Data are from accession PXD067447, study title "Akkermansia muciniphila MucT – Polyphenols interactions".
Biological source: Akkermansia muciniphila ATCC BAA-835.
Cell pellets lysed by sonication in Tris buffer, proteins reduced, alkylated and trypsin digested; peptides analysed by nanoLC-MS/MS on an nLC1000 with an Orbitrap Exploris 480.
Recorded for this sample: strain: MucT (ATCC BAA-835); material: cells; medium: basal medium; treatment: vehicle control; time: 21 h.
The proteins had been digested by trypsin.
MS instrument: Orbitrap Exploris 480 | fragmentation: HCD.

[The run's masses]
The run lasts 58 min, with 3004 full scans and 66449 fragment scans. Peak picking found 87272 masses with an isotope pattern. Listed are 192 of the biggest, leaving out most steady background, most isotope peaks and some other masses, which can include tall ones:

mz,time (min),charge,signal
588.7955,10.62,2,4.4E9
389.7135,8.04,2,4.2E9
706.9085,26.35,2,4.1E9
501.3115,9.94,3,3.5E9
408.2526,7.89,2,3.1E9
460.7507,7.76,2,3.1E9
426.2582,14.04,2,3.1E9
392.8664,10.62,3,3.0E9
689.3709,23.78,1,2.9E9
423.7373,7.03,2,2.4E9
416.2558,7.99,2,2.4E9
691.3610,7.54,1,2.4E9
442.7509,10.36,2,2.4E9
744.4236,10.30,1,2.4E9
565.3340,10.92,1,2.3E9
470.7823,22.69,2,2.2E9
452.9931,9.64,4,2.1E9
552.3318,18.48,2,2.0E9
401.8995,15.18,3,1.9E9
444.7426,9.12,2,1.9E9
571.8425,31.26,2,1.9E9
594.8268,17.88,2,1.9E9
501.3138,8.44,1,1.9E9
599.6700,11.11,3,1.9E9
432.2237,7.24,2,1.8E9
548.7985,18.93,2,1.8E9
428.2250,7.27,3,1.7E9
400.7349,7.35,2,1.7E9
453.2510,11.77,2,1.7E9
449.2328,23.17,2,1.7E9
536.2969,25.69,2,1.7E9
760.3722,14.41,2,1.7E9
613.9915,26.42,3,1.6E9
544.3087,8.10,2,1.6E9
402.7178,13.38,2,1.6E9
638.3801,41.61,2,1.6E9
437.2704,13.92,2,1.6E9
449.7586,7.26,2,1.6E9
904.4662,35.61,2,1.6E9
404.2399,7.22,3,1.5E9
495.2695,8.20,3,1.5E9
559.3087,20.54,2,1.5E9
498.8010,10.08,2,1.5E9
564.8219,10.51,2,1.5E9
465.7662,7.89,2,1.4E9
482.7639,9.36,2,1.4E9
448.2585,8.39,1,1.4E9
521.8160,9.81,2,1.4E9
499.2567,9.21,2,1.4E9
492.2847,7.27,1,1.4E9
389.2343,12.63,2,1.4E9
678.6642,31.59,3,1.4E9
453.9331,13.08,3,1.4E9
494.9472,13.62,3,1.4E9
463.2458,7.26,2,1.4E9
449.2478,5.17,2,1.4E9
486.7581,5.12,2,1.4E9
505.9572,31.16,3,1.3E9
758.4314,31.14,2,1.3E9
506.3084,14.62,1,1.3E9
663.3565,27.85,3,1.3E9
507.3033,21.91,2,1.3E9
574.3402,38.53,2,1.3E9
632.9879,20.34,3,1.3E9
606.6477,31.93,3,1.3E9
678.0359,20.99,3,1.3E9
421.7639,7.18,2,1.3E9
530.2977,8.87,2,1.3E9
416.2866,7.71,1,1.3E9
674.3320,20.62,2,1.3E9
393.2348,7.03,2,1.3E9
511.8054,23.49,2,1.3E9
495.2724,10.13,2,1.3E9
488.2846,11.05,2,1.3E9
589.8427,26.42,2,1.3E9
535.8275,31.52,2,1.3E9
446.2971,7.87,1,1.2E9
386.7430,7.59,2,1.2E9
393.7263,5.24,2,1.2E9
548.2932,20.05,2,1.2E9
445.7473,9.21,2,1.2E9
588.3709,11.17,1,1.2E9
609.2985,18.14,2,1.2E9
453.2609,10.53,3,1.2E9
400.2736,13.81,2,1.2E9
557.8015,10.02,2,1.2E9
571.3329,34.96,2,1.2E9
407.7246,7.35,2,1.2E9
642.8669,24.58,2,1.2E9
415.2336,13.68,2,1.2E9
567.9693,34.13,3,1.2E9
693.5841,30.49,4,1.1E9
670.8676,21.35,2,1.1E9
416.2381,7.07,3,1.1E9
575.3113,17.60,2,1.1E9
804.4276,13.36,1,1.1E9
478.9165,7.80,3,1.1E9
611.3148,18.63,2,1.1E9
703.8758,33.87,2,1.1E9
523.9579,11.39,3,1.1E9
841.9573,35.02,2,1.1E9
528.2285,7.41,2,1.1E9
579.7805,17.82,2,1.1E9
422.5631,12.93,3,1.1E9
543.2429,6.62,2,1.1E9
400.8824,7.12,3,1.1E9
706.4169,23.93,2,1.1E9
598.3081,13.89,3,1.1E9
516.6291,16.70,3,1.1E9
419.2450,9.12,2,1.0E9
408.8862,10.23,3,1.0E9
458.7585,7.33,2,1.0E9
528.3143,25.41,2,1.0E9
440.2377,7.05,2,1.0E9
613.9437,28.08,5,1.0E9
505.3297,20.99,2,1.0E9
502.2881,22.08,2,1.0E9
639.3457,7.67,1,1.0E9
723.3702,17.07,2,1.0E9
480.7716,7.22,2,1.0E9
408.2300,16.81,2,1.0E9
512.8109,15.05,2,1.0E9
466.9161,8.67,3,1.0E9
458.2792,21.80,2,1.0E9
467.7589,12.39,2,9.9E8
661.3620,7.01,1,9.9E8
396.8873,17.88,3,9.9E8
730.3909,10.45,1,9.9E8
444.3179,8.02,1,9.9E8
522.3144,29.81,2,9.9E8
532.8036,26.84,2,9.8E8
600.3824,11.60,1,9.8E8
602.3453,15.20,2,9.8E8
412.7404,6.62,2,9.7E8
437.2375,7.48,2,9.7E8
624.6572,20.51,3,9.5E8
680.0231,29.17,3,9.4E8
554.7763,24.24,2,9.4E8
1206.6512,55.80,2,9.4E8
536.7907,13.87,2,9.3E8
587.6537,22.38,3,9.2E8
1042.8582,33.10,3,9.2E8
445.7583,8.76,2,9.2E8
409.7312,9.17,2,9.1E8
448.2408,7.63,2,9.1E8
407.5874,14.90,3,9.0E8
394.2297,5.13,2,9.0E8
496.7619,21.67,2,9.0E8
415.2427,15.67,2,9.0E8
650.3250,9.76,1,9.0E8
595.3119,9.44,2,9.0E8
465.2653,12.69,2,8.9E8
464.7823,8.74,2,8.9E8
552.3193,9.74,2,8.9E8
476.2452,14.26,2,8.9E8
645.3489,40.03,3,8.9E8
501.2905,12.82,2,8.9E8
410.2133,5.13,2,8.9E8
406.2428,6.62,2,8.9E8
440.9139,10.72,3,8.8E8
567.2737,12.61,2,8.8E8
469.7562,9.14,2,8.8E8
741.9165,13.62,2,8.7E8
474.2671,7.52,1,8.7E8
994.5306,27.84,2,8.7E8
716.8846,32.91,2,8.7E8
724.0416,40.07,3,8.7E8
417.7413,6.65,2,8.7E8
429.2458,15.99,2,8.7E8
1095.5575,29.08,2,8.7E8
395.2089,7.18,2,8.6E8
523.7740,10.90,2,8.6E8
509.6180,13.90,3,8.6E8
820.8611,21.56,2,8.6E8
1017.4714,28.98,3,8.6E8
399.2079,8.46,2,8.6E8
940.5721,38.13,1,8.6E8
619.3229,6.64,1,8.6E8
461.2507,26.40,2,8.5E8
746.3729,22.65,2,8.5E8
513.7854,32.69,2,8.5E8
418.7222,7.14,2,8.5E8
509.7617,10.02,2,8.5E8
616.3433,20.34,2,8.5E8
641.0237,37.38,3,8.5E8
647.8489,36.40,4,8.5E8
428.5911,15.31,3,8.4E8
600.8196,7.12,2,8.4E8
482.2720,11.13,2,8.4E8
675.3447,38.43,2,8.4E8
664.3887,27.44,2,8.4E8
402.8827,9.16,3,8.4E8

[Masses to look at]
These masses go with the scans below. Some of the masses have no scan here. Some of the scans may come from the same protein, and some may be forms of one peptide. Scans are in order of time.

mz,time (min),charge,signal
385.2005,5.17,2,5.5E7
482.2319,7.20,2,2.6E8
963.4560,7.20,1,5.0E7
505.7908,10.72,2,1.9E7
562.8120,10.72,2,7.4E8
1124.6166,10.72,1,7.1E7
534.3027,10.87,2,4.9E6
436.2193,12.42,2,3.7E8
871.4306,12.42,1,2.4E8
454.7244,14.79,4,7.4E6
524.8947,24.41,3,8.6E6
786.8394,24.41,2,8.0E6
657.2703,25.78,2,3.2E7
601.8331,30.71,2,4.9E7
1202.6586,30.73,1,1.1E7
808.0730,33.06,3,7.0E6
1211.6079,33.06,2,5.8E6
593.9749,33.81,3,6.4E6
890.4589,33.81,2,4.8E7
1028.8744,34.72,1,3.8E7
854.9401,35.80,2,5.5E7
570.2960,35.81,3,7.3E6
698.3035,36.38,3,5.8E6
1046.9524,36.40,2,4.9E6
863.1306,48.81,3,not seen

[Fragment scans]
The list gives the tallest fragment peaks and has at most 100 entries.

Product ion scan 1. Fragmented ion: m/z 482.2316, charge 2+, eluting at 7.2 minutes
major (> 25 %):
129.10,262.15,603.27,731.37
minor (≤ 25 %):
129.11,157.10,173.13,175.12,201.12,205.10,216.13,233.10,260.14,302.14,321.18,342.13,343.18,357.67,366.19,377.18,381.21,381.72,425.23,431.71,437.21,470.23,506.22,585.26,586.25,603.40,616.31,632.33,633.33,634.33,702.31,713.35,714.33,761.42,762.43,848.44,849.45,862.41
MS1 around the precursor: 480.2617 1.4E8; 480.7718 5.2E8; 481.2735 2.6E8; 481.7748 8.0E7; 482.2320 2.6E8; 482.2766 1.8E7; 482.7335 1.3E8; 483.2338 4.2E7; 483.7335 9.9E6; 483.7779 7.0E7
Assignments: 175.12 y1 +R, 262.15 y2 +S, 377.18 y3 +D, 506.22 y4 +E, 603.27 y5 +P, 302.14 y5++, 731.37 y6 +K, 366.19 y6++, 862.41 y7 +M, 431.71 y7++, 233.10 b2 +TM, 702.31 b6, 585.26 y5-H2O, 586.25 y5-NH3, 713.35 y6-H2O, 714.33 y6-NH3, 357.67 y6-NH3++, 343.18 b3-H2O, 205.10 a2, 260.14 MK internal, 342.13 PED internal, 470.23 KPED internal, 129.11 imm. R
Candidate: TMKPEDSR
Probability correct: 0.99
Source protein: Pyruvate, phosphate dikinase (Amuc_1974, B2UNS1)

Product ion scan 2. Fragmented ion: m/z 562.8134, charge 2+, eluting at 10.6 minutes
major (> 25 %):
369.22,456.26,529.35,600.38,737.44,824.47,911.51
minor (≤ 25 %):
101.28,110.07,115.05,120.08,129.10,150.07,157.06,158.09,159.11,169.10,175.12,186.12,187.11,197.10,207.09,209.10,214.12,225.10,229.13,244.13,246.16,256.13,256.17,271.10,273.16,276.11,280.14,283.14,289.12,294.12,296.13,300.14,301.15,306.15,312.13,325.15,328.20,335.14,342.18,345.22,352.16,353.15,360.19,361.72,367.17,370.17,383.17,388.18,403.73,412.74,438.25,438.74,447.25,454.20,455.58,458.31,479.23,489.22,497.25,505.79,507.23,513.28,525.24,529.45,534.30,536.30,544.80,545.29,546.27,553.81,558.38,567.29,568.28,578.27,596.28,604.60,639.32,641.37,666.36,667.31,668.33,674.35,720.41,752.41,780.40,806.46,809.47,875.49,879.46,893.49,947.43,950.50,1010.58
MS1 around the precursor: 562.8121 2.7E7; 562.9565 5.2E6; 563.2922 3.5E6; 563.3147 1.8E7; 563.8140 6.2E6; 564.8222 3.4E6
Assignments: 175.12 y1 +R, 246.16 y2 +A, 345.22 y3 +V, 458.31 y4 +L, 529.35 y5 +A, 600.38 y6 +A, 737.44 y7 +H, 369.22 y7++, 824.47 y8 +S, 412.74 y8++, 911.51 y9 +S, 456.26 y9++, 1010.58 y10 +V, 505.79 y10++, 534.30 y11++ +G, 115.05 b2 +GG, 214.12 b3 +V, 301.15 b4 +S, 388.18 b5 +S, 525.24 b6 +H, 596.28 b7 +A, 667.31 b8 +A, 780.40 b9 +L, 879.46 b10 +V, 950.50 b11 +A, 158.09 y1-NH3, 229.13 y2-NH3, 328.20 y3-NH3, 720.41 y7-NH3, 806.46 y8-H2O, 403.73 y8-H2O++, 893.49 y9-H2O, 447.25 y9-H2O++, 283.14 b4-H2O, 370.17 b5-H2O, 507.23 b6-H2O, 578.27 b7-H2O, 186.12 a3, 273.16 a4, 360.19 a5, 497.25 a6, 568.28 a7, 639.32 a8, 553.81 parent-H2O++, 159.11 VS-CO internal, 169.10 VS-H2O internal, 187.11 VS internal, 197.10 SH-CO internal, 207.09 SH-H2O internal, 209.10 HA internal, 225.10 SH internal, 244.13 GVS internal, 256.17 AAL internal, 280.14 HAA internal, 294.12 SSH-H2O internal, 296.13 SHA internal, 312.13 SSH internal, 367.17 SHAA internal, 383.17 SSHA internal, 110.07 imm. H
Candidate: GGVSSHAALVAR
Probability correct: 0.99
Source protein: Pyruvate, phosphate dikinase (Amuc_1974, B2UNS1)

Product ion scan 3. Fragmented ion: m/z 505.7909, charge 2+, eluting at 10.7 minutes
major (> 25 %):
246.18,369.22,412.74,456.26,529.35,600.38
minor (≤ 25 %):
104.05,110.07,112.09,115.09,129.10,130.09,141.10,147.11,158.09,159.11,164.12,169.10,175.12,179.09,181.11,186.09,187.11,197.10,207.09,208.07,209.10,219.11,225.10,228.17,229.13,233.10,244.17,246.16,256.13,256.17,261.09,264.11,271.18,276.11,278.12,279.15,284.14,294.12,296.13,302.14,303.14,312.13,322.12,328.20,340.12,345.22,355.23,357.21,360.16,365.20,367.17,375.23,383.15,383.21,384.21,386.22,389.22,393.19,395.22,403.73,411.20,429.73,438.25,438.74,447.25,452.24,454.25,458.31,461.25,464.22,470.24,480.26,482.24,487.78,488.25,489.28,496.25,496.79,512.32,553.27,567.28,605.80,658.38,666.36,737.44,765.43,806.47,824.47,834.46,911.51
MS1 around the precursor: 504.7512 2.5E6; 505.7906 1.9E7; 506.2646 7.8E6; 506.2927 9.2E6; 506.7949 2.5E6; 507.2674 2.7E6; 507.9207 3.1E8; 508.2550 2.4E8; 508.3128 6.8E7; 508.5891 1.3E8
Against scan 2, this peptide measures about 114.04 Da lighter. The two peak together, so the shorter may have broken off the longer in the ion source. Shared peaks include scan 2's y5, y6, y7, y7++, y8, y8++, y9 and y9++. Shifted by that mass: that scan's b4 to 187.11 (b2 here), b6 to 411.20 (b4 here), b7 to 482.24 (b5 here), b8 to 553.27 (b6 here), b9 to 666.36 (b7 here).
Assignments: 175.12 y1 +R, 246.16 y2 +A, 345.22 y3 +V, 458.31 y4 +L, 529.35 y5 +A, 600.38 y6 +A, 737.44 y7 +H, 369.22 y7++, 824.47 y8 +S, 412.74 y8++, 911.51 y9 +S, 456.26 y9++, 187.11 b2 +VS, 411.20 b4 +SH, 482.24 b5 +A, 553.27 b6 +A, 666.36 b7 +L, 765.43 b8 +V, 383.21 b8++, 158.09 y1-NH3, 229.13 y2-NH3, 328.20 y3-NH3, 512.32 y5-NH3, 806.47 y8-H2O, 403.73 y8-H2O++, 447.25 y9-H2O++, 169.10 b2-H2O, 256.13 b3-H2O, 393.19 b4-H2O, 464.22 b5-H2O, 159.11 a2, 496.79 parent-H2O++, 181.11 HA-CO internal, 197.10 SH-CO internal, 207.09 SH-H2O internal, 209.10 HA internal, 225.10 SH internal, 256.17 AAL internal, 278.12 SHA-H2O internal, 294.12 SSH-H2O internal, 296.13 SHA internal, 312.13 SSH internal, 355.23 AALV internal, 367.17 SHAA internal, 110.07 imm. H, 112.09 imm. R-NH3
Candidate: VSSHAALVAR
Probability correct: 0.99
Source protein: Pyruvate, phosphate dikinase (Amuc_1974, B2UNS1)

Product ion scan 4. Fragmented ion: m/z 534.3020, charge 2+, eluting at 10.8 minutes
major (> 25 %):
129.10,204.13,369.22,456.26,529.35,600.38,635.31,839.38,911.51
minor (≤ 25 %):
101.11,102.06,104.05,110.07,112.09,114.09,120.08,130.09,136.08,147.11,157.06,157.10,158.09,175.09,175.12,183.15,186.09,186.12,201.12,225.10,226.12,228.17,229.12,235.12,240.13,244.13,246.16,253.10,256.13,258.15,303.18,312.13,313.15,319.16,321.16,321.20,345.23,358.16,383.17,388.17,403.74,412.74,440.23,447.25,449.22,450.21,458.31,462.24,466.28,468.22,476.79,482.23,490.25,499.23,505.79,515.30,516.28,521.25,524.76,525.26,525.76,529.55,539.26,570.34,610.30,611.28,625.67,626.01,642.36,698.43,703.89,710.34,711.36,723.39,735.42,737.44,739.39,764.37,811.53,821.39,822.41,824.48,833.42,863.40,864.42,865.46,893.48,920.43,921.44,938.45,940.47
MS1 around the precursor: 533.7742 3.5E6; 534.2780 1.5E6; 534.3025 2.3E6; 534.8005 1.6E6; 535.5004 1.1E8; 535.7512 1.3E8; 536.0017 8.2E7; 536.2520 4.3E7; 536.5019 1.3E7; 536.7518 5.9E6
Relative to scan 3, the neutral mass is about 57.02 Da heavier. The peaks in common include that scan's y5, y6, y7, y7++, y8, y8++, y9 and y9++. Moved by the same mass: that scan's b2 to 244.13 (b3 here), b4 to 468.22 (b5 here), b5 to 539.26 (b6 here), b6 to 610.30 (b7 here), b7 to 723.39 (b8 here).
Assignments: 175.12 y1 +R, 246.16 y2 +A, 345.23 y3 +V, 458.31 y4 +L, 529.35 y5 +A, 600.38 y6 +A, 737.44 y7 +H, 369.22 y7++, 824.48 y8 +S, 412.74 y8++, 911.51 y9 +S, 456.26 y9++, 505.79 y10++ +V, 157.10 b2 +GV, 244.13 b3 +S, 468.22 b5 +SH, 539.26 b6 +A, 610.30 b7 +A, 723.39 b8 +L, 893.48 b10 +VA, 447.25 b10++, 158.09 y1-NH3, 403.74 y8-H2O++, 226.12 b3-H2O, 313.15 b4-H2O, 450.21 b5-H2O, 521.25 b6-H2O, 129.10 a2, 440.23 a5, 225.10 SH internal, 312.13 SSH internal, 383.17 SSHA internal, 110.07 imm. H, 112.09 imm. R-NH3
Candidate: GVSSHAALVAR
Probability correct: 0.99
Source protein: Pyruvate, phosphate dikinase (Amuc_1974, B2UNS1)

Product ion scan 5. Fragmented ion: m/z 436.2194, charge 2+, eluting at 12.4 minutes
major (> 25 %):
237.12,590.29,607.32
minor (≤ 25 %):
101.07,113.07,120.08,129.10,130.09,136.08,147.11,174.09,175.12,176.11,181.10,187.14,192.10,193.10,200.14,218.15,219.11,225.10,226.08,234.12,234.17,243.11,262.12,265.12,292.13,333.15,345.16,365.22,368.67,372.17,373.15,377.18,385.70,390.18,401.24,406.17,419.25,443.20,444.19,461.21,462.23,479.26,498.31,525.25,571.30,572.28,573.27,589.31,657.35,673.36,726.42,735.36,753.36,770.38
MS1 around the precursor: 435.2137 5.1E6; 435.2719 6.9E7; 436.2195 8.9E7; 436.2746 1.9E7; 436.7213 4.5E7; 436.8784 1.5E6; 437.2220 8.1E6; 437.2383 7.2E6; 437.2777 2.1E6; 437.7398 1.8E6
Assignments: 147.11 y1 +K, 218.15 y2 +A, 365.22 y3 +F, 479.26 y4 +N, 607.32 y5 +Q, 770.38 y6 +Y, 385.70 y6++, 265.12 b2 +TY, 129.10 y1-H2O, 130.09 y1-NH3, 200.14 y2-H2O, 462.23 y4-NH3, 590.29 y5-NH3, 753.36 y6-NH3, 377.18 y6-NH3++, 237.12 a2, 219.11 FA internal, 234.12 NF-CO internal, 243.11 QN internal, 262.12 NF internal, 292.13 YQ internal, 333.15 NFA internal, 390.18 QNF internal, 406.17 YQN internal, 461.21 QNFA internal, 101.07 imm. Q, 120.08 imm. F, 136.08 imm. Y
Candidate: TYQNFAK
Probability correct: 0.99
Source protein: Pyruvate, phosphate dikinase (Amuc_1974, B2UNS1)

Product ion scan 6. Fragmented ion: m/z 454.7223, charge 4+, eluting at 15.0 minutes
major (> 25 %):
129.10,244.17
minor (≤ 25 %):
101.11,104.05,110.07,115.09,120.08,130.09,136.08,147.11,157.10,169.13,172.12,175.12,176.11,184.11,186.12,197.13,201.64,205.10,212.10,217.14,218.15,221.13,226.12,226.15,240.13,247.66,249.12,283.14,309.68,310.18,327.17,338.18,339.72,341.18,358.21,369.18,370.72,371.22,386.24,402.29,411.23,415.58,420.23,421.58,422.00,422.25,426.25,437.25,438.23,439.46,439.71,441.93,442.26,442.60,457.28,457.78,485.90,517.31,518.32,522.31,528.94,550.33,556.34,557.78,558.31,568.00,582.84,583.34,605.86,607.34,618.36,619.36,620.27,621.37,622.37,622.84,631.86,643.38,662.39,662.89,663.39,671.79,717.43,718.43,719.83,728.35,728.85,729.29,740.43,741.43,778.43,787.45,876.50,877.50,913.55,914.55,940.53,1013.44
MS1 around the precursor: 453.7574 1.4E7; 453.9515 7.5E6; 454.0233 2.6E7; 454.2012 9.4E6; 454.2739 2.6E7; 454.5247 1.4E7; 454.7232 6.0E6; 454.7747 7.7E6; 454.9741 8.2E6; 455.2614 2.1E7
Assignments: 147.11 y1 +K, 218.15 y2 +A, 240.13 y4++ +NF, 557.78 y9++, 728.35 y12++ +PED, 485.90 y12+++, 129.10 y1-H2O, 130.09 y1-NH3, 719.83 y12-NH3++, 205.10 a2, 101.11 imm. K, 104.05 imm. M, 120.08 imm. F, 136.08 imm. Y, 728.85 y12++ isotope
Candidate: TMKPEDSRTYQNFAK
Probability correct: 0.90
Source protein: Pyruvate, phosphate dikinase (Amuc_1974, B2UNS1)

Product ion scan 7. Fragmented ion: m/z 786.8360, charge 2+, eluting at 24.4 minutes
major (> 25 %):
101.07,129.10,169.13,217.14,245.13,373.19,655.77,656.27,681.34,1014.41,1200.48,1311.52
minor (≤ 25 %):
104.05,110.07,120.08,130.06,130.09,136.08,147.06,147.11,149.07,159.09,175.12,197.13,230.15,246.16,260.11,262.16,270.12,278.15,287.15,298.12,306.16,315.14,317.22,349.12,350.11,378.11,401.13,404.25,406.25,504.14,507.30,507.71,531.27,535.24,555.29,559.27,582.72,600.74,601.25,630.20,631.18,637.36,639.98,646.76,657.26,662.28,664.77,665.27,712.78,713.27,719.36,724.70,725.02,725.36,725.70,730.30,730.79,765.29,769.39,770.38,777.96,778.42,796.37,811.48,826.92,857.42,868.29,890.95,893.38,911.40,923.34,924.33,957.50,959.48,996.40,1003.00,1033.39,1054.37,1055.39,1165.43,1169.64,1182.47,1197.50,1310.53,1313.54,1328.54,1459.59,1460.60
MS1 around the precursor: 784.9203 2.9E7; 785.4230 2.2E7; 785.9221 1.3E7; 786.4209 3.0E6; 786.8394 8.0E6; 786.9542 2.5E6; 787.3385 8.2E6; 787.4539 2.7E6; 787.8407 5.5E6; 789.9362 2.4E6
Assignments: 147.11 y1 +K, 278.15 y2 +M, 406.25 y3 +K, 507.30 y4 +T, 681.34 y5 +C(pam), 796.37 y6 +D, 911.40 y7 +D, 1014.41 y8 +C, 507.71 y8++, 1200.48 y9 +W, 600.74 y9++, 1328.54 y10 +Q, 664.77 y10++, 1459.59 y11 +M, 730.30 y11++, 245.13 b2 +LM, 373.19 b3 +Q, 559.27 b4 +W, 662.28 b5 +C, 129.10 y1-H2O, 130.09 y1-NH3, 893.38 y7-H2O, 996.40 y8-H2O, 1182.47 y9-H2O, 1310.53 y10-H2O, 1311.52 y10-NH3, 655.77 y10-H2O++, 656.27 y10-NH3++, 217.14 a2, 531.27 a4, 230.15 TK internal, 260.11 MQ internal, 287.15 QW-CO internal, 315.14 QW internal, 535.24 C(pam)TKM internal, 101.07 imm. Q, 104.05 imm. M, 159.09 imm. W, 665.27 y10++ isotope, 730.79 y11++ isotope, 1460.60 y11 isotope
Candidate: LMQWCDDC(pam)TKMK
Probability correct: 0.90
Source protein: Pyruvate, phosphate dikinase (Amuc_1974, B2UNS1)

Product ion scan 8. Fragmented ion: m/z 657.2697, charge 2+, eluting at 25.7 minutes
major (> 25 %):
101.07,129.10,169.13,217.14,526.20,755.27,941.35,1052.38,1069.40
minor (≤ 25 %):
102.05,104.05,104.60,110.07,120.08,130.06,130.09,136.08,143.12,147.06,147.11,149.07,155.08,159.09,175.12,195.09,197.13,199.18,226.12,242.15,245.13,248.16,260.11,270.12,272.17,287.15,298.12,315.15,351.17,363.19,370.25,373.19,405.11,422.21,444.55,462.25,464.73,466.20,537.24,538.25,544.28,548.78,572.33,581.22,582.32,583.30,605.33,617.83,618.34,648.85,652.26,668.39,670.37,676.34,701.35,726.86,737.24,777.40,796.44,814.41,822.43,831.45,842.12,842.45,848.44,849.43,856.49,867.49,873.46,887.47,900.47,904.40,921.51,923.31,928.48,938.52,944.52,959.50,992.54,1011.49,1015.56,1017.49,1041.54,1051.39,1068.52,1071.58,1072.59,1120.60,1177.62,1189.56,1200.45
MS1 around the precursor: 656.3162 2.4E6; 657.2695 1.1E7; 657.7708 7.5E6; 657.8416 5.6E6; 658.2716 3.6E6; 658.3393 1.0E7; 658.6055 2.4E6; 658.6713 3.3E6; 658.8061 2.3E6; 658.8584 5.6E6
Against scan 7, the neutral mass is about 259.13 Da lighter. The peaks in common include that scan's b2, b3 and y1. Moved by the same mass: scan 7's y4 to 248.16 (y2 here), y5 to 422.21 (y3 here), y6 to 537.24 (y4 here), y7 to 652.26 (y5 here), y8 to 755.27 (y6 here).
Assignments: 147.11 y1 +K, 248.16 y2 +T, 422.21 y3 +C(pam), 537.24 y4 +D, 652.26 y5 +D, 755.27 y6 +C, 941.35 y7 +W, 1069.40 y8 +Q, 1200.45 y9 +M, 245.13 b2 +LM, 373.19 b3 +Q, 129.10 y1-H2O, 130.09 y1-NH3, 1051.39 y8-H2O, 1052.38 y8-NH3, 526.20 y8-H2O++, 217.14 a2, 260.11 MQ internal, 287.15 QW-CO internal, 315.15 QW internal, 405.11 DDC(pam) internal, 101.07 imm. Q, 104.05 imm. M, 159.09 imm. W
Candidate: LMQWCDDC(pam)TK
Probability correct: 0.75
Source protein: Pyruvate, phosphate dikinase (Amuc_1974, B2UNS1), if the peptide is right

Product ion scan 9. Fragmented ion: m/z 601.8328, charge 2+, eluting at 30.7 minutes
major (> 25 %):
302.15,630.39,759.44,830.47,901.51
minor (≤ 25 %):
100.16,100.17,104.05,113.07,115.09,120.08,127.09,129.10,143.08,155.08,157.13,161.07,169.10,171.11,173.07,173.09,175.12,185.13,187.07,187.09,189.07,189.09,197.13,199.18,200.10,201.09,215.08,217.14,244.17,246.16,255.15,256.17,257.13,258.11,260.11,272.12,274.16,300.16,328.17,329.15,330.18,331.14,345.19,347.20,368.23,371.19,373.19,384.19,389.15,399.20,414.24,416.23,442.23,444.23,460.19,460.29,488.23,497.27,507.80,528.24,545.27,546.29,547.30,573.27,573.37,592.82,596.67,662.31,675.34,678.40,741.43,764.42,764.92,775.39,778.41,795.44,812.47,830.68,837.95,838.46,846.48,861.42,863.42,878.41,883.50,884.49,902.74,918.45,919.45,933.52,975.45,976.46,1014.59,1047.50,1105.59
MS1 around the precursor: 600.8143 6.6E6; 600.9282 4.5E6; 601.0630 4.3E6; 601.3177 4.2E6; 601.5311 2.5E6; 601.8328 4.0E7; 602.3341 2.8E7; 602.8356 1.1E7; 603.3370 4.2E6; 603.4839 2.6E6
Assignments: 175.12 y1 +R, 246.16 y2 +A, 347.20 y3 +T, 460.29 y4 +L, 573.37 y5 +I, 630.39 y6 +G, 759.44 y7 +E, 830.47 y8 +A, 901.51 y9 +A, 1014.59 y10 +I, 507.80 y10++, 189.07 b2 +GM, 302.15 b3 +I, 373.19 b4 +A, 444.23 b5 +A, 573.27 b6 +E, 330.18 y3-NH3, 741.43 y7-H2O, 812.47 y8-H2O, 883.50 y9-H2O, 161.07 a2, 274.16 a3, 345.19 a4, 416.23 a5, 545.27 a6, 115.09 AA-CO internal, 143.08 AA internal, 155.08 TA-H2O internal, 157.13 IA-CO internal, 171.11 GI internal, 173.09 TA internal, 185.13 IA internal, 187.07 EG internal, 201.09 AE internal, 256.17 IAA internal, 258.11 AEG internal, 272.12 AAE internal, 329.15 AAEG internal, 371.19 AEGI internal, 104.05 imm. M
Candidate: GMIAAEGILTAR
Probability correct: 0.99
Source protein: Pyruvate, phosphate dikinase (Amuc_1974, B2UNS1)

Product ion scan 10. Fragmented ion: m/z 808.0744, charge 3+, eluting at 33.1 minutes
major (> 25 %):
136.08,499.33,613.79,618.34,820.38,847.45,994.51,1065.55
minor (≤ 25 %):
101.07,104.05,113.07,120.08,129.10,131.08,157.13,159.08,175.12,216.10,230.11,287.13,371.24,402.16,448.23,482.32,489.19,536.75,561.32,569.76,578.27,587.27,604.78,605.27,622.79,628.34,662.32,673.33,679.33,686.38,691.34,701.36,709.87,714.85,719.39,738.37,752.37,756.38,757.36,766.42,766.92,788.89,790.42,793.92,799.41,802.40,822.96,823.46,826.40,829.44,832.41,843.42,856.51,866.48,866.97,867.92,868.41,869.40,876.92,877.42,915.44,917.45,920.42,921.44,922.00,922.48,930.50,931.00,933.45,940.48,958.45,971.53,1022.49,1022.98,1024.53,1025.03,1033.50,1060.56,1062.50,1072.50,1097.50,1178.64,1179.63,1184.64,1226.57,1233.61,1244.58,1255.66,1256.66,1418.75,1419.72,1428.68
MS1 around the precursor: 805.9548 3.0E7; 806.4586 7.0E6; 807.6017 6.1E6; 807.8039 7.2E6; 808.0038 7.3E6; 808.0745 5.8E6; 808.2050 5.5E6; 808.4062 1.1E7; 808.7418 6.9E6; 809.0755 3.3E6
Assignments: 175.12 y1 +R, 448.23 y4 +GLC, 561.32 y5 +I, 618.34 y6 +G, 719.39 y7 +T, 790.42 y8 +A, 847.45 y9 +G, 994.51 y10 +F, 1065.55 y11 +A, 1178.64 y12 +I, 216.10 b2 +TN, 287.13 b3 +A, 402.16 b4 +D, 536.75 b10++, 587.27 b11++ +T, 1244.58 b12 +A, 622.79 b12++, 679.33 b13++ +I, 714.85 b14++ +A, 829.44 y9-H2O, 578.27 b11-H2O++, 1226.57 b12-H2O, 613.79 b12-H2O++, 843.42 b17-H2O++, 802.40 parent-NH3+++, 131.08 TG-CO internal, 159.08 TG internal, 230.11 QT internal, 101.07 imm. Q, 120.08 imm. F
Candidate: TNADSPKQTETAIAFGATGIGLCR
Probability correct: 0.99
Source protein: Pyruvate, phosphate dikinase (Amuc_1974, B2UNS1)

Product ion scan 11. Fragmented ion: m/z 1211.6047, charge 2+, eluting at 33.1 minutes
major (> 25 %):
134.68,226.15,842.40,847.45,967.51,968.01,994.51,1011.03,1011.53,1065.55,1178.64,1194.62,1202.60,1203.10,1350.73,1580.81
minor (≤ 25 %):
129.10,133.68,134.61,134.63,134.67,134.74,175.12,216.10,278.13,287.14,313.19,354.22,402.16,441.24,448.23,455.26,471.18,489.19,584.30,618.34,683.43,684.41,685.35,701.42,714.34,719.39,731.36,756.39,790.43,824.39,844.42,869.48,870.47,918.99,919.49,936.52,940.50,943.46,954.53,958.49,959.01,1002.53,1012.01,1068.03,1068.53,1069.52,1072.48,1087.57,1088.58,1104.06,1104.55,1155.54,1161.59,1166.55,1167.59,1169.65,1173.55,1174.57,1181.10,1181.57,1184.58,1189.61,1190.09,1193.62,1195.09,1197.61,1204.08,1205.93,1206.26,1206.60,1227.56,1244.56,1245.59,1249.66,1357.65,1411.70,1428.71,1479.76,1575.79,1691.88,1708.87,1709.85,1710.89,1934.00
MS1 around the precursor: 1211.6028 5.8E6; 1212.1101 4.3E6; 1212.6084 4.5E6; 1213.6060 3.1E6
Same neutral mass as scan 10, at another charge and at about the same time. Recurring here: that scan's y4, y6, y7, y8, y9, y10, y11 and y12.
Assignments: 175.12 y1 +R, 278.13 y2 +C, 448.23 y4 +GL, 618.34 y6 +GI, 719.39 y7 +T, 790.43 y8 +A, 847.45 y9 +G, 994.51 y10 +F, 1065.55 y11 +A, 1178.64 y12 +I, 1249.66 y13 +A, 1350.73 y14 +T, 1479.76 y15 +E, 1580.81 y16 +T, 1708.87 y17 +Q, 918.99 y18++ +K, 1934.00 y19 +P, 967.51 y19++, 1011.03 y20++ +S, 1068.53 y21++ +D, 1104.06 y22++ +A, 216.10 b2 +TN, 287.14 b3 +A, 402.16 b4 +D, 489.19 b5 +S, 714.34 b7 +PK, 842.40 b8 +Q, 943.46 b9 +T, 1072.48 b10 +E, 1173.55 b11 +T, 1244.56 b12 +A, 1357.65 b13 +I, 1428.71 b14 +A, 1575.79 b15 +F, 1161.59 y12-NH3, 959.01 y19-NH3++, 1002.53 y20-NH3++, 471.18 b5-H2O, 824.39 b8-H2O, 1155.54 b11-H2O, 1227.56 b12-NH3, 1202.60 parent-H2O++, 1203.10 parent-NH3++, 226.15 PK internal, 313.19 SPK internal, 441.24 SPKQ internal, 455.26 PKQT internal, 584.30 PKQTE internal, 685.35 PKQTET internal, 968.01 y19++ isotope, 1011.53 y20++ isotope
Candidate: TNADSPKQTETAIAFGATGIGLCR
Probability correct: 0.99
Source protein: Pyruvate, phosphate dikinase (Amuc_1974, B2UNS1)

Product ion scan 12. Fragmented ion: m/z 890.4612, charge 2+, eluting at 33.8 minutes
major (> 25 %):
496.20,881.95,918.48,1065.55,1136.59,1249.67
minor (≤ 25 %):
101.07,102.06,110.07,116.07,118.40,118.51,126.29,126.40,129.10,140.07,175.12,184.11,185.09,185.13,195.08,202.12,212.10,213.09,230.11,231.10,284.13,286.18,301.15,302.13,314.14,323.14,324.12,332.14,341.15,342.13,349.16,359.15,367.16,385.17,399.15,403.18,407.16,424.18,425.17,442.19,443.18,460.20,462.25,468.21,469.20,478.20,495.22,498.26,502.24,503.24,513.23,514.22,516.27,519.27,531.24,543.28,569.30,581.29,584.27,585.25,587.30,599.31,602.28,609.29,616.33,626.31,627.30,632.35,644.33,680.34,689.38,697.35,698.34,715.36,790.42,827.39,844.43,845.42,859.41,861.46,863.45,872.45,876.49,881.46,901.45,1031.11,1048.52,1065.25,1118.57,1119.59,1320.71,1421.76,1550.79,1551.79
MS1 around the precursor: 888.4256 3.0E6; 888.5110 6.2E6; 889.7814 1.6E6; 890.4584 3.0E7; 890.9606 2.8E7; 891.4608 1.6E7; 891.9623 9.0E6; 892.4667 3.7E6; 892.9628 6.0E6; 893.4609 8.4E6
Assignments: 175.12 y1 +R, 349.16 y2 +C(pam), 462.25 y3 +L, 519.27 y4 +G, 632.35 y5 +I, 689.38 y6 +G, 790.42 y7 +T, 861.46 y8 +A, 918.48 y9 +G, 1065.55 y10 +F, 1136.59 y11 +A, 1249.67 y12 +I, 1320.71 y13 +A, 1421.76 y14 +T, 1550.79 y15 +E, 230.11 b2 +QT, 359.15 b3 +E, 460.20 b4 +T, 531.24 b5 +A, 644.33 b6 +I, 715.36 b7 +A, 502.24 y4-NH3, 1048.52 y10-NH3, 1118.57 y11-H2O, 616.33 y12-H2O++, 212.10 b2-H2O, 213.09 b2-NH3, 341.15 b3-H2O, 442.19 b4-H2O, 443.18 b4-NH3, 513.23 b5-H2O, 514.22 b5-NH3, 626.31 b6-H2O, 627.30 b6-NH3, 697.35 b7-H2O, 844.43 b8-H2O, 101.07 a1, 202.12 a2, 503.24 a5, 881.46 parent-H2O++, 185.13 AI internal, 231.10 TE internal, 284.13 ETA-H2O internal, 286.18 TAI internal, 302.13 ETA internal, 314.14 TET-H2O internal, 332.14 TET internal, 403.18 TETA internal, 102.06 imm. E, 881.95 parent-H2O++ isotope, 1551.79 y15 isotope
Candidate: QTETAIAFGATGIGLC(pam)R
Probability correct: 0.90
Source protein: Pyruvate, phosphate dikinase (Amuc_1974, B2UNS1)

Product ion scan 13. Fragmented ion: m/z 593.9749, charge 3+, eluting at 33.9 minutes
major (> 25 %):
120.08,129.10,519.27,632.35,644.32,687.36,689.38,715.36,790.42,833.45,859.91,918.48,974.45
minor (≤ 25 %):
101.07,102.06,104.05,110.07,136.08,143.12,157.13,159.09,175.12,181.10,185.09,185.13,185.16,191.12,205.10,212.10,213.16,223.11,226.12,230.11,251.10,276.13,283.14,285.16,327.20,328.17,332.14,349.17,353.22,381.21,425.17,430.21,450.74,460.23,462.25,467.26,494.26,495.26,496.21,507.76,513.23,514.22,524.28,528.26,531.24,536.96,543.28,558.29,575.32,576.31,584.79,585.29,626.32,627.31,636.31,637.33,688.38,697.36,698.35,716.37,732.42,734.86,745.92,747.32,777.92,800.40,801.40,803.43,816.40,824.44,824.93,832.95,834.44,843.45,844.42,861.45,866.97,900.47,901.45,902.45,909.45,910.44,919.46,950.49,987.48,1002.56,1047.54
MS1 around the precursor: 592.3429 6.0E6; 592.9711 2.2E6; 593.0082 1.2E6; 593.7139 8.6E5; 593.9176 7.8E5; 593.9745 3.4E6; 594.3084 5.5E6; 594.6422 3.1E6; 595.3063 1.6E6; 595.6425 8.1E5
Same neutral mass as scan 12, in a different charge state and at about the same time. Shared peaks include that scan's y2, y3, y4, y5, y6, y7, y8 and y9.
Assignments: 175.12 y1 +R, 349.17 y2 +C(pam), 462.25 y3 +L, 519.27 y4 +G, 632.35 y5 +I, 689.38 y6 +G, 790.42 y7 +T, 861.45 y8 +A, 918.48 y9 +G, 230.11 b2 +QT, 531.24 b5 +ETA, 644.32 b6 +I, 715.36 b7 +A, 919.46 b9 +FG, 332.14 y2-NH3, 843.45 y8-H2O, 900.47 y9-H2O, 450.74 y9-H2O++, 1047.54 y10-H2O, 524.28 y10-H2O++, 212.10 b2-H2O, 513.23 b5-H2O, 514.22 b5-NH3, 626.32 b6-H2O, 697.36 b7-H2O, 844.42 b8-H2O, 901.45 b9-H2O, 101.07 a1, 157.13 AI-CO internal, 185.13 AI internal, 205.10 FG internal, 276.13 AFG internal, 102.06 imm. E, 120.08 imm. F
Candidate: QTETAIAFGATGIGLC(pam)R
Probability correct: 0.90
Source protein: Pyruvate, phosphate dikinase (Amuc_1974, B2UNS1)

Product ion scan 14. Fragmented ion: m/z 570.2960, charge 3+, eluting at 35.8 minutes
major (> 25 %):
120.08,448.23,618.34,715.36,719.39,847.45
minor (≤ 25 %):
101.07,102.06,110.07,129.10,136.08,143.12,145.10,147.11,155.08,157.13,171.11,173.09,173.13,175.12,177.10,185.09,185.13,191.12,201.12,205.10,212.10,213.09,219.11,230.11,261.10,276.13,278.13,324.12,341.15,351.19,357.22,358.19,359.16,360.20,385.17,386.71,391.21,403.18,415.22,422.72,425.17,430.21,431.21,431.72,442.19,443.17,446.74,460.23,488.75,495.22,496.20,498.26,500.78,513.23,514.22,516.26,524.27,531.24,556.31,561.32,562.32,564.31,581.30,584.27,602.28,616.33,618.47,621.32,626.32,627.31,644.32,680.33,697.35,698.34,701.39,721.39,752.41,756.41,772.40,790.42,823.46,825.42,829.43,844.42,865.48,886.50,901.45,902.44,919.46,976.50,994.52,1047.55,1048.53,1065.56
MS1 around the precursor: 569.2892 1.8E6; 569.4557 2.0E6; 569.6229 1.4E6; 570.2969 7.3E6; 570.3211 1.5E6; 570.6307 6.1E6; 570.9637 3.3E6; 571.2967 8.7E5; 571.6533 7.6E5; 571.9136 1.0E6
Relative to scan 13, the neutral mass is about 71.04 Da lighter. Shared peaks include that scan's b2, b5, b6, b7, b9 and y1. Shifted by that mass: that scan's y2 to 278.13, y3 to 391.21, y4 to 448.23, y5 to 561.32, y6 to 618.34.
Assignments: 175.12 y1 +R, 278.13 y2 +C, 391.21 y3 +L, 448.23 y4 +G, 561.32 y5 +I, 618.34 y6 +G, 719.39 y7 +T, 360.20 y7++, 790.42 y8 +A, 847.45 y9 +G, 994.52 y10 +F, 1065.56 y11 +A, 230.11 b2 +QT, 531.24 b5 +ETA, 644.32 b6 +I, 715.36 b7 +A, 919.46 b9 +FG, 261.10 y2-NH3, 431.21 y4-NH3, 351.19 y7-H2O++, 386.71 y8-H2O++, 829.43 y9-H2O, 415.22 y9-H2O++, 976.50 y10-H2O, 488.75 y10-H2O++, 1047.55 y11-H2O, 1048.53 y11-NH3, 524.27 y11-H2O++, 581.30 y12-NH3++, 616.33 y13-H2O++, 212.10 b2-H2O, 213.09 b2-NH3, 341.15 b3-H2O, 442.19 b4-H2O, 443.17 b4-NH3, 513.23 b5-H2O, 514.22 b5-NH3, 626.32 b6-H2O, 627.31 b6-NH3, 697.35 b7-H2O, 698.34 b7-NH3, 844.42 b8-H2O, 901.45 b9-H2O, 902.44 b9-NH3, 101.07 a1, 143.12 GI-CO internal, 145.10 TA-CO internal, 155.08 TA-H2O internal, 157.13 AI-CO internal, 171.11 GI internal, 173.09 TA internal, 177.10 FG-CO internal, 185.13 AI internal, 191.12 AF-CO internal, 205.10 FG internal, 219.11 AF internal, 276.13 AFG internal, 357.22 TAIA internal, 403.18 TETA internal, 102.06 imm. E, 120.08 imm. F
Candidate: QTETAIAFGATGIGLCR
Probability correct: 0.99
Source protein: Pyruvate, phosphate dikinase (Amuc_1974, B2UNS1)

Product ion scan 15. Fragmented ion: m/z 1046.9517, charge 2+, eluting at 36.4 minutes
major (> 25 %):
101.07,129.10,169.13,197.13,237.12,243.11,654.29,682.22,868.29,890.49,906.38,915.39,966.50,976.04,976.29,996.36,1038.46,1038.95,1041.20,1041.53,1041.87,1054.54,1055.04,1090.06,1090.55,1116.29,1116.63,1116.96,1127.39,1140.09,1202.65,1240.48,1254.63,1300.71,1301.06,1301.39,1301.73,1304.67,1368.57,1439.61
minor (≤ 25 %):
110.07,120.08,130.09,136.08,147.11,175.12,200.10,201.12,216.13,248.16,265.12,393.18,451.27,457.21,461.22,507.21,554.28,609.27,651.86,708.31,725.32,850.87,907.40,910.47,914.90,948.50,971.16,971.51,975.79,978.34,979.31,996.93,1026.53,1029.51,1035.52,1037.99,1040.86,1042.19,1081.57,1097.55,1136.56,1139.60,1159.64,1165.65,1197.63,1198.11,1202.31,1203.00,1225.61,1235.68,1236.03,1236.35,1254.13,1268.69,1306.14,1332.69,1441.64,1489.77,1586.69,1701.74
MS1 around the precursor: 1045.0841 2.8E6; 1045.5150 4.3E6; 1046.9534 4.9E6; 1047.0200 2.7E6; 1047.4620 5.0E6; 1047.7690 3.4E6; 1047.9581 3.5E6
Against scan 5, this peptide measures about 1221.46 Da heavier. The peaks in common include scan 5's b2 and y1. Moved by the same mass: that scan's y2 to 1439.61 (y12 here), y3 to 1586.69 (y13 here).
Assignments: 147.11 y1 +K, 248.16 y2 +T, 868.29 y7, 996.36 y8 +Q, 1127.39 y9 +M, 1240.48 y10 +L, 1368.57 y11 +K, 1439.61 y12 +A, 1586.69 y13 +F, 850.87 y14++ +N, 914.90 y15++ +Q, 265.12 b2 +TY, 393.18 b3 +Q, 507.21 b4 +N, 654.29 b5 +F, 725.32 b6 +A, 966.50 b8 +KL, 1097.55 b9 +M, 1225.61 b10 +Q, 129.10 y1-H2O, 130.09 y1-NH3, 978.34 y8-H2O, 979.31 y8-NH3, 906.38 y15-NH3++, 708.31 b6-NH3, 948.50 b8-H2O, 237.12 a2, 461.22 QNFA internal, 101.07 imm. Q, 120.08 imm. F, 136.08 imm. Y
Candidate: TYQNFAKLMQW(ox)CD(-h2o)DCTK
Probability correct: 0.90
Source protein: Pyruvate, phosphate dikinase (Amuc_1974, B2UNS1)

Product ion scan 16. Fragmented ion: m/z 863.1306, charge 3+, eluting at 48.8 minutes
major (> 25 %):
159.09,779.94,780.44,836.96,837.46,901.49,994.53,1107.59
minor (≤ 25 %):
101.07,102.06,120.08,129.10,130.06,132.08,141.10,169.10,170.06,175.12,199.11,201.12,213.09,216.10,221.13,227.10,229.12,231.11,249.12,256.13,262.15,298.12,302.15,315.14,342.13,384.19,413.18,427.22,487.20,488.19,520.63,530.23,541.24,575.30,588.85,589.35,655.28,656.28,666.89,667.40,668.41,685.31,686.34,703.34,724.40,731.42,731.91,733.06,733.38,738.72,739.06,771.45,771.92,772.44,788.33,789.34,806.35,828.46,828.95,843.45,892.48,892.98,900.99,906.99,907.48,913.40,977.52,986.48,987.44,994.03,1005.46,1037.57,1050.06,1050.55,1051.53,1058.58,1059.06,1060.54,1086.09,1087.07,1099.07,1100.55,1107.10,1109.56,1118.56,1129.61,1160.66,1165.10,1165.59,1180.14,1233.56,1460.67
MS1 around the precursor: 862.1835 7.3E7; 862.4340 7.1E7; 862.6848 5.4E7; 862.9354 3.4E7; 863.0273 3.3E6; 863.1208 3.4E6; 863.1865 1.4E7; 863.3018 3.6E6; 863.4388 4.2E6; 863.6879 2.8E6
Assignments: 175.12 y1 +R, 262.15 y2 +S, 994.03 y17++, 1037.57 y18++ +S, 1086.09 y19++ +P, 1129.61 y20++ +S, 1180.14 y21++ +T, 229.12 b2 +VE, 1165.59 b11-H2O, 201.12 a2, 101.07 imm. Q, 102.06 imm. E
Candidate: VETSPSEIIQVLISKTMKPEDSR
Probability correct: 0.90
Source protein: Pyruvate, phosphate dikinase (Amuc_1974, B2UNS1)

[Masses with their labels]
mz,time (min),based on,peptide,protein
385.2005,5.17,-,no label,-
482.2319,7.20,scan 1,TMKPEDSR,"Pyruvate, phosphate dikinase (B2UNS1)"
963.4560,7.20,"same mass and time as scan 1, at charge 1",TMKPEDSR,"Pyruvate, phosphate dikinase (B2UNS1)"
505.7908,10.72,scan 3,VSSHAALVAR,"Pyruvate, phosphate dikinase (B2UNS1)"
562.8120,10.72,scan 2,GGVSSHAALVAR,"Pyruvate, phosphate dikinase (B2UNS1)"
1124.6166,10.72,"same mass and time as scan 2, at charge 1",GGVSSHAALVAR,"Pyruvate, phosphate dikinase (B2UNS1)"
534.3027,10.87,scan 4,GVSSHAALVAR,"Pyruvate, phosphate dikinase (B2UNS1)"
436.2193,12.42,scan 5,TYQNFAK,"Pyruvate, phosphate dikinase (B2UNS1)"
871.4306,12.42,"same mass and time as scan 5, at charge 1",TYQNFAK,"Pyruvate, phosphate dikinase (B2UNS1)"
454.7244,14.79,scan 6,TMKPEDSRTYQNFAK,"Pyruvate, phosphate dikinase (B2UNS1)"
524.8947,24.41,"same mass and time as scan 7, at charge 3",LMQWCDDC(pam)TKMK,"Pyruvate, phosphate dikinase (B2UNS1)"
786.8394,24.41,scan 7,LMQWCDDC(pam)TKMK,"Pyruvate, phosphate dikinase (B2UNS1)"
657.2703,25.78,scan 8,LMQWCDDC(pam)TK (uncertain),"Pyruvate, phosphate dikinase (B2UNS1), if the peptide is right"
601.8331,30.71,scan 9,GMIAAEGILTAR,"Pyruvate, phosphate dikinase (B2UNS1)"
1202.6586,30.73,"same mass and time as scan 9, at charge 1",GMIAAEGILTAR,"Pyruvate, phosphate dikinase (B2UNS1)"
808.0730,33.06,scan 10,TNADSPKQTETAIAFGATGIGLCR,"Pyruvate, phosphate dikinase (B2UNS1)"
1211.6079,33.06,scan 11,TNADSPKQTETAIAFGATGIGLCR,"Pyruvate, phosphate dikinase (B2UNS1)"
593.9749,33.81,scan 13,QTETAIAFGATGIGLC(pam)R,"Pyruvate, phosphate dikinase (B2UNS1)"
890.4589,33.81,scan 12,QTETAIAFGATGIGLC(pam)R,"Pyruvate, phosphate dikinase (B2UNS1)"
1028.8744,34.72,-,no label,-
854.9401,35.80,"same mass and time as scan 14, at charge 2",QTETAIAFGATGIGLCR,"Pyruvate, phosphate dikinase (B2UNS1)"
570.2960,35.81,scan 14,QTETAIAFGATGIGLCR,"Pyruvate, phosphate dikinase (B2UNS1)"
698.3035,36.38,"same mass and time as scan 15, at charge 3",TYQNFAKLMQW(ox)CD(-h2o)DCTK,"Pyruvate, phosphate dikinase (B2UNS1)"
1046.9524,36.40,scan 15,TYQNFAKLMQW(ox)CD(-h2o)DCTK,"Pyruvate, phosphate dikinase (B2UNS1)"
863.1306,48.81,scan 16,VETSPSEIIQVLISKTMKPEDSR,"Pyruvate, phosphate dikinase (B2UNS1)"

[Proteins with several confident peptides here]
- Scans 1, 2, 3, 4, 5, 6, 7, 9, 10, 11, 12, 13, 14, 15 and 16: 12 peptides of Pyruvate, phosphate dikinase (Amuc_1974, B2UNS1). These scans cover residues 462-485, 534-575 and 578-601 of its 914 residues. Scan 8 may belong here too.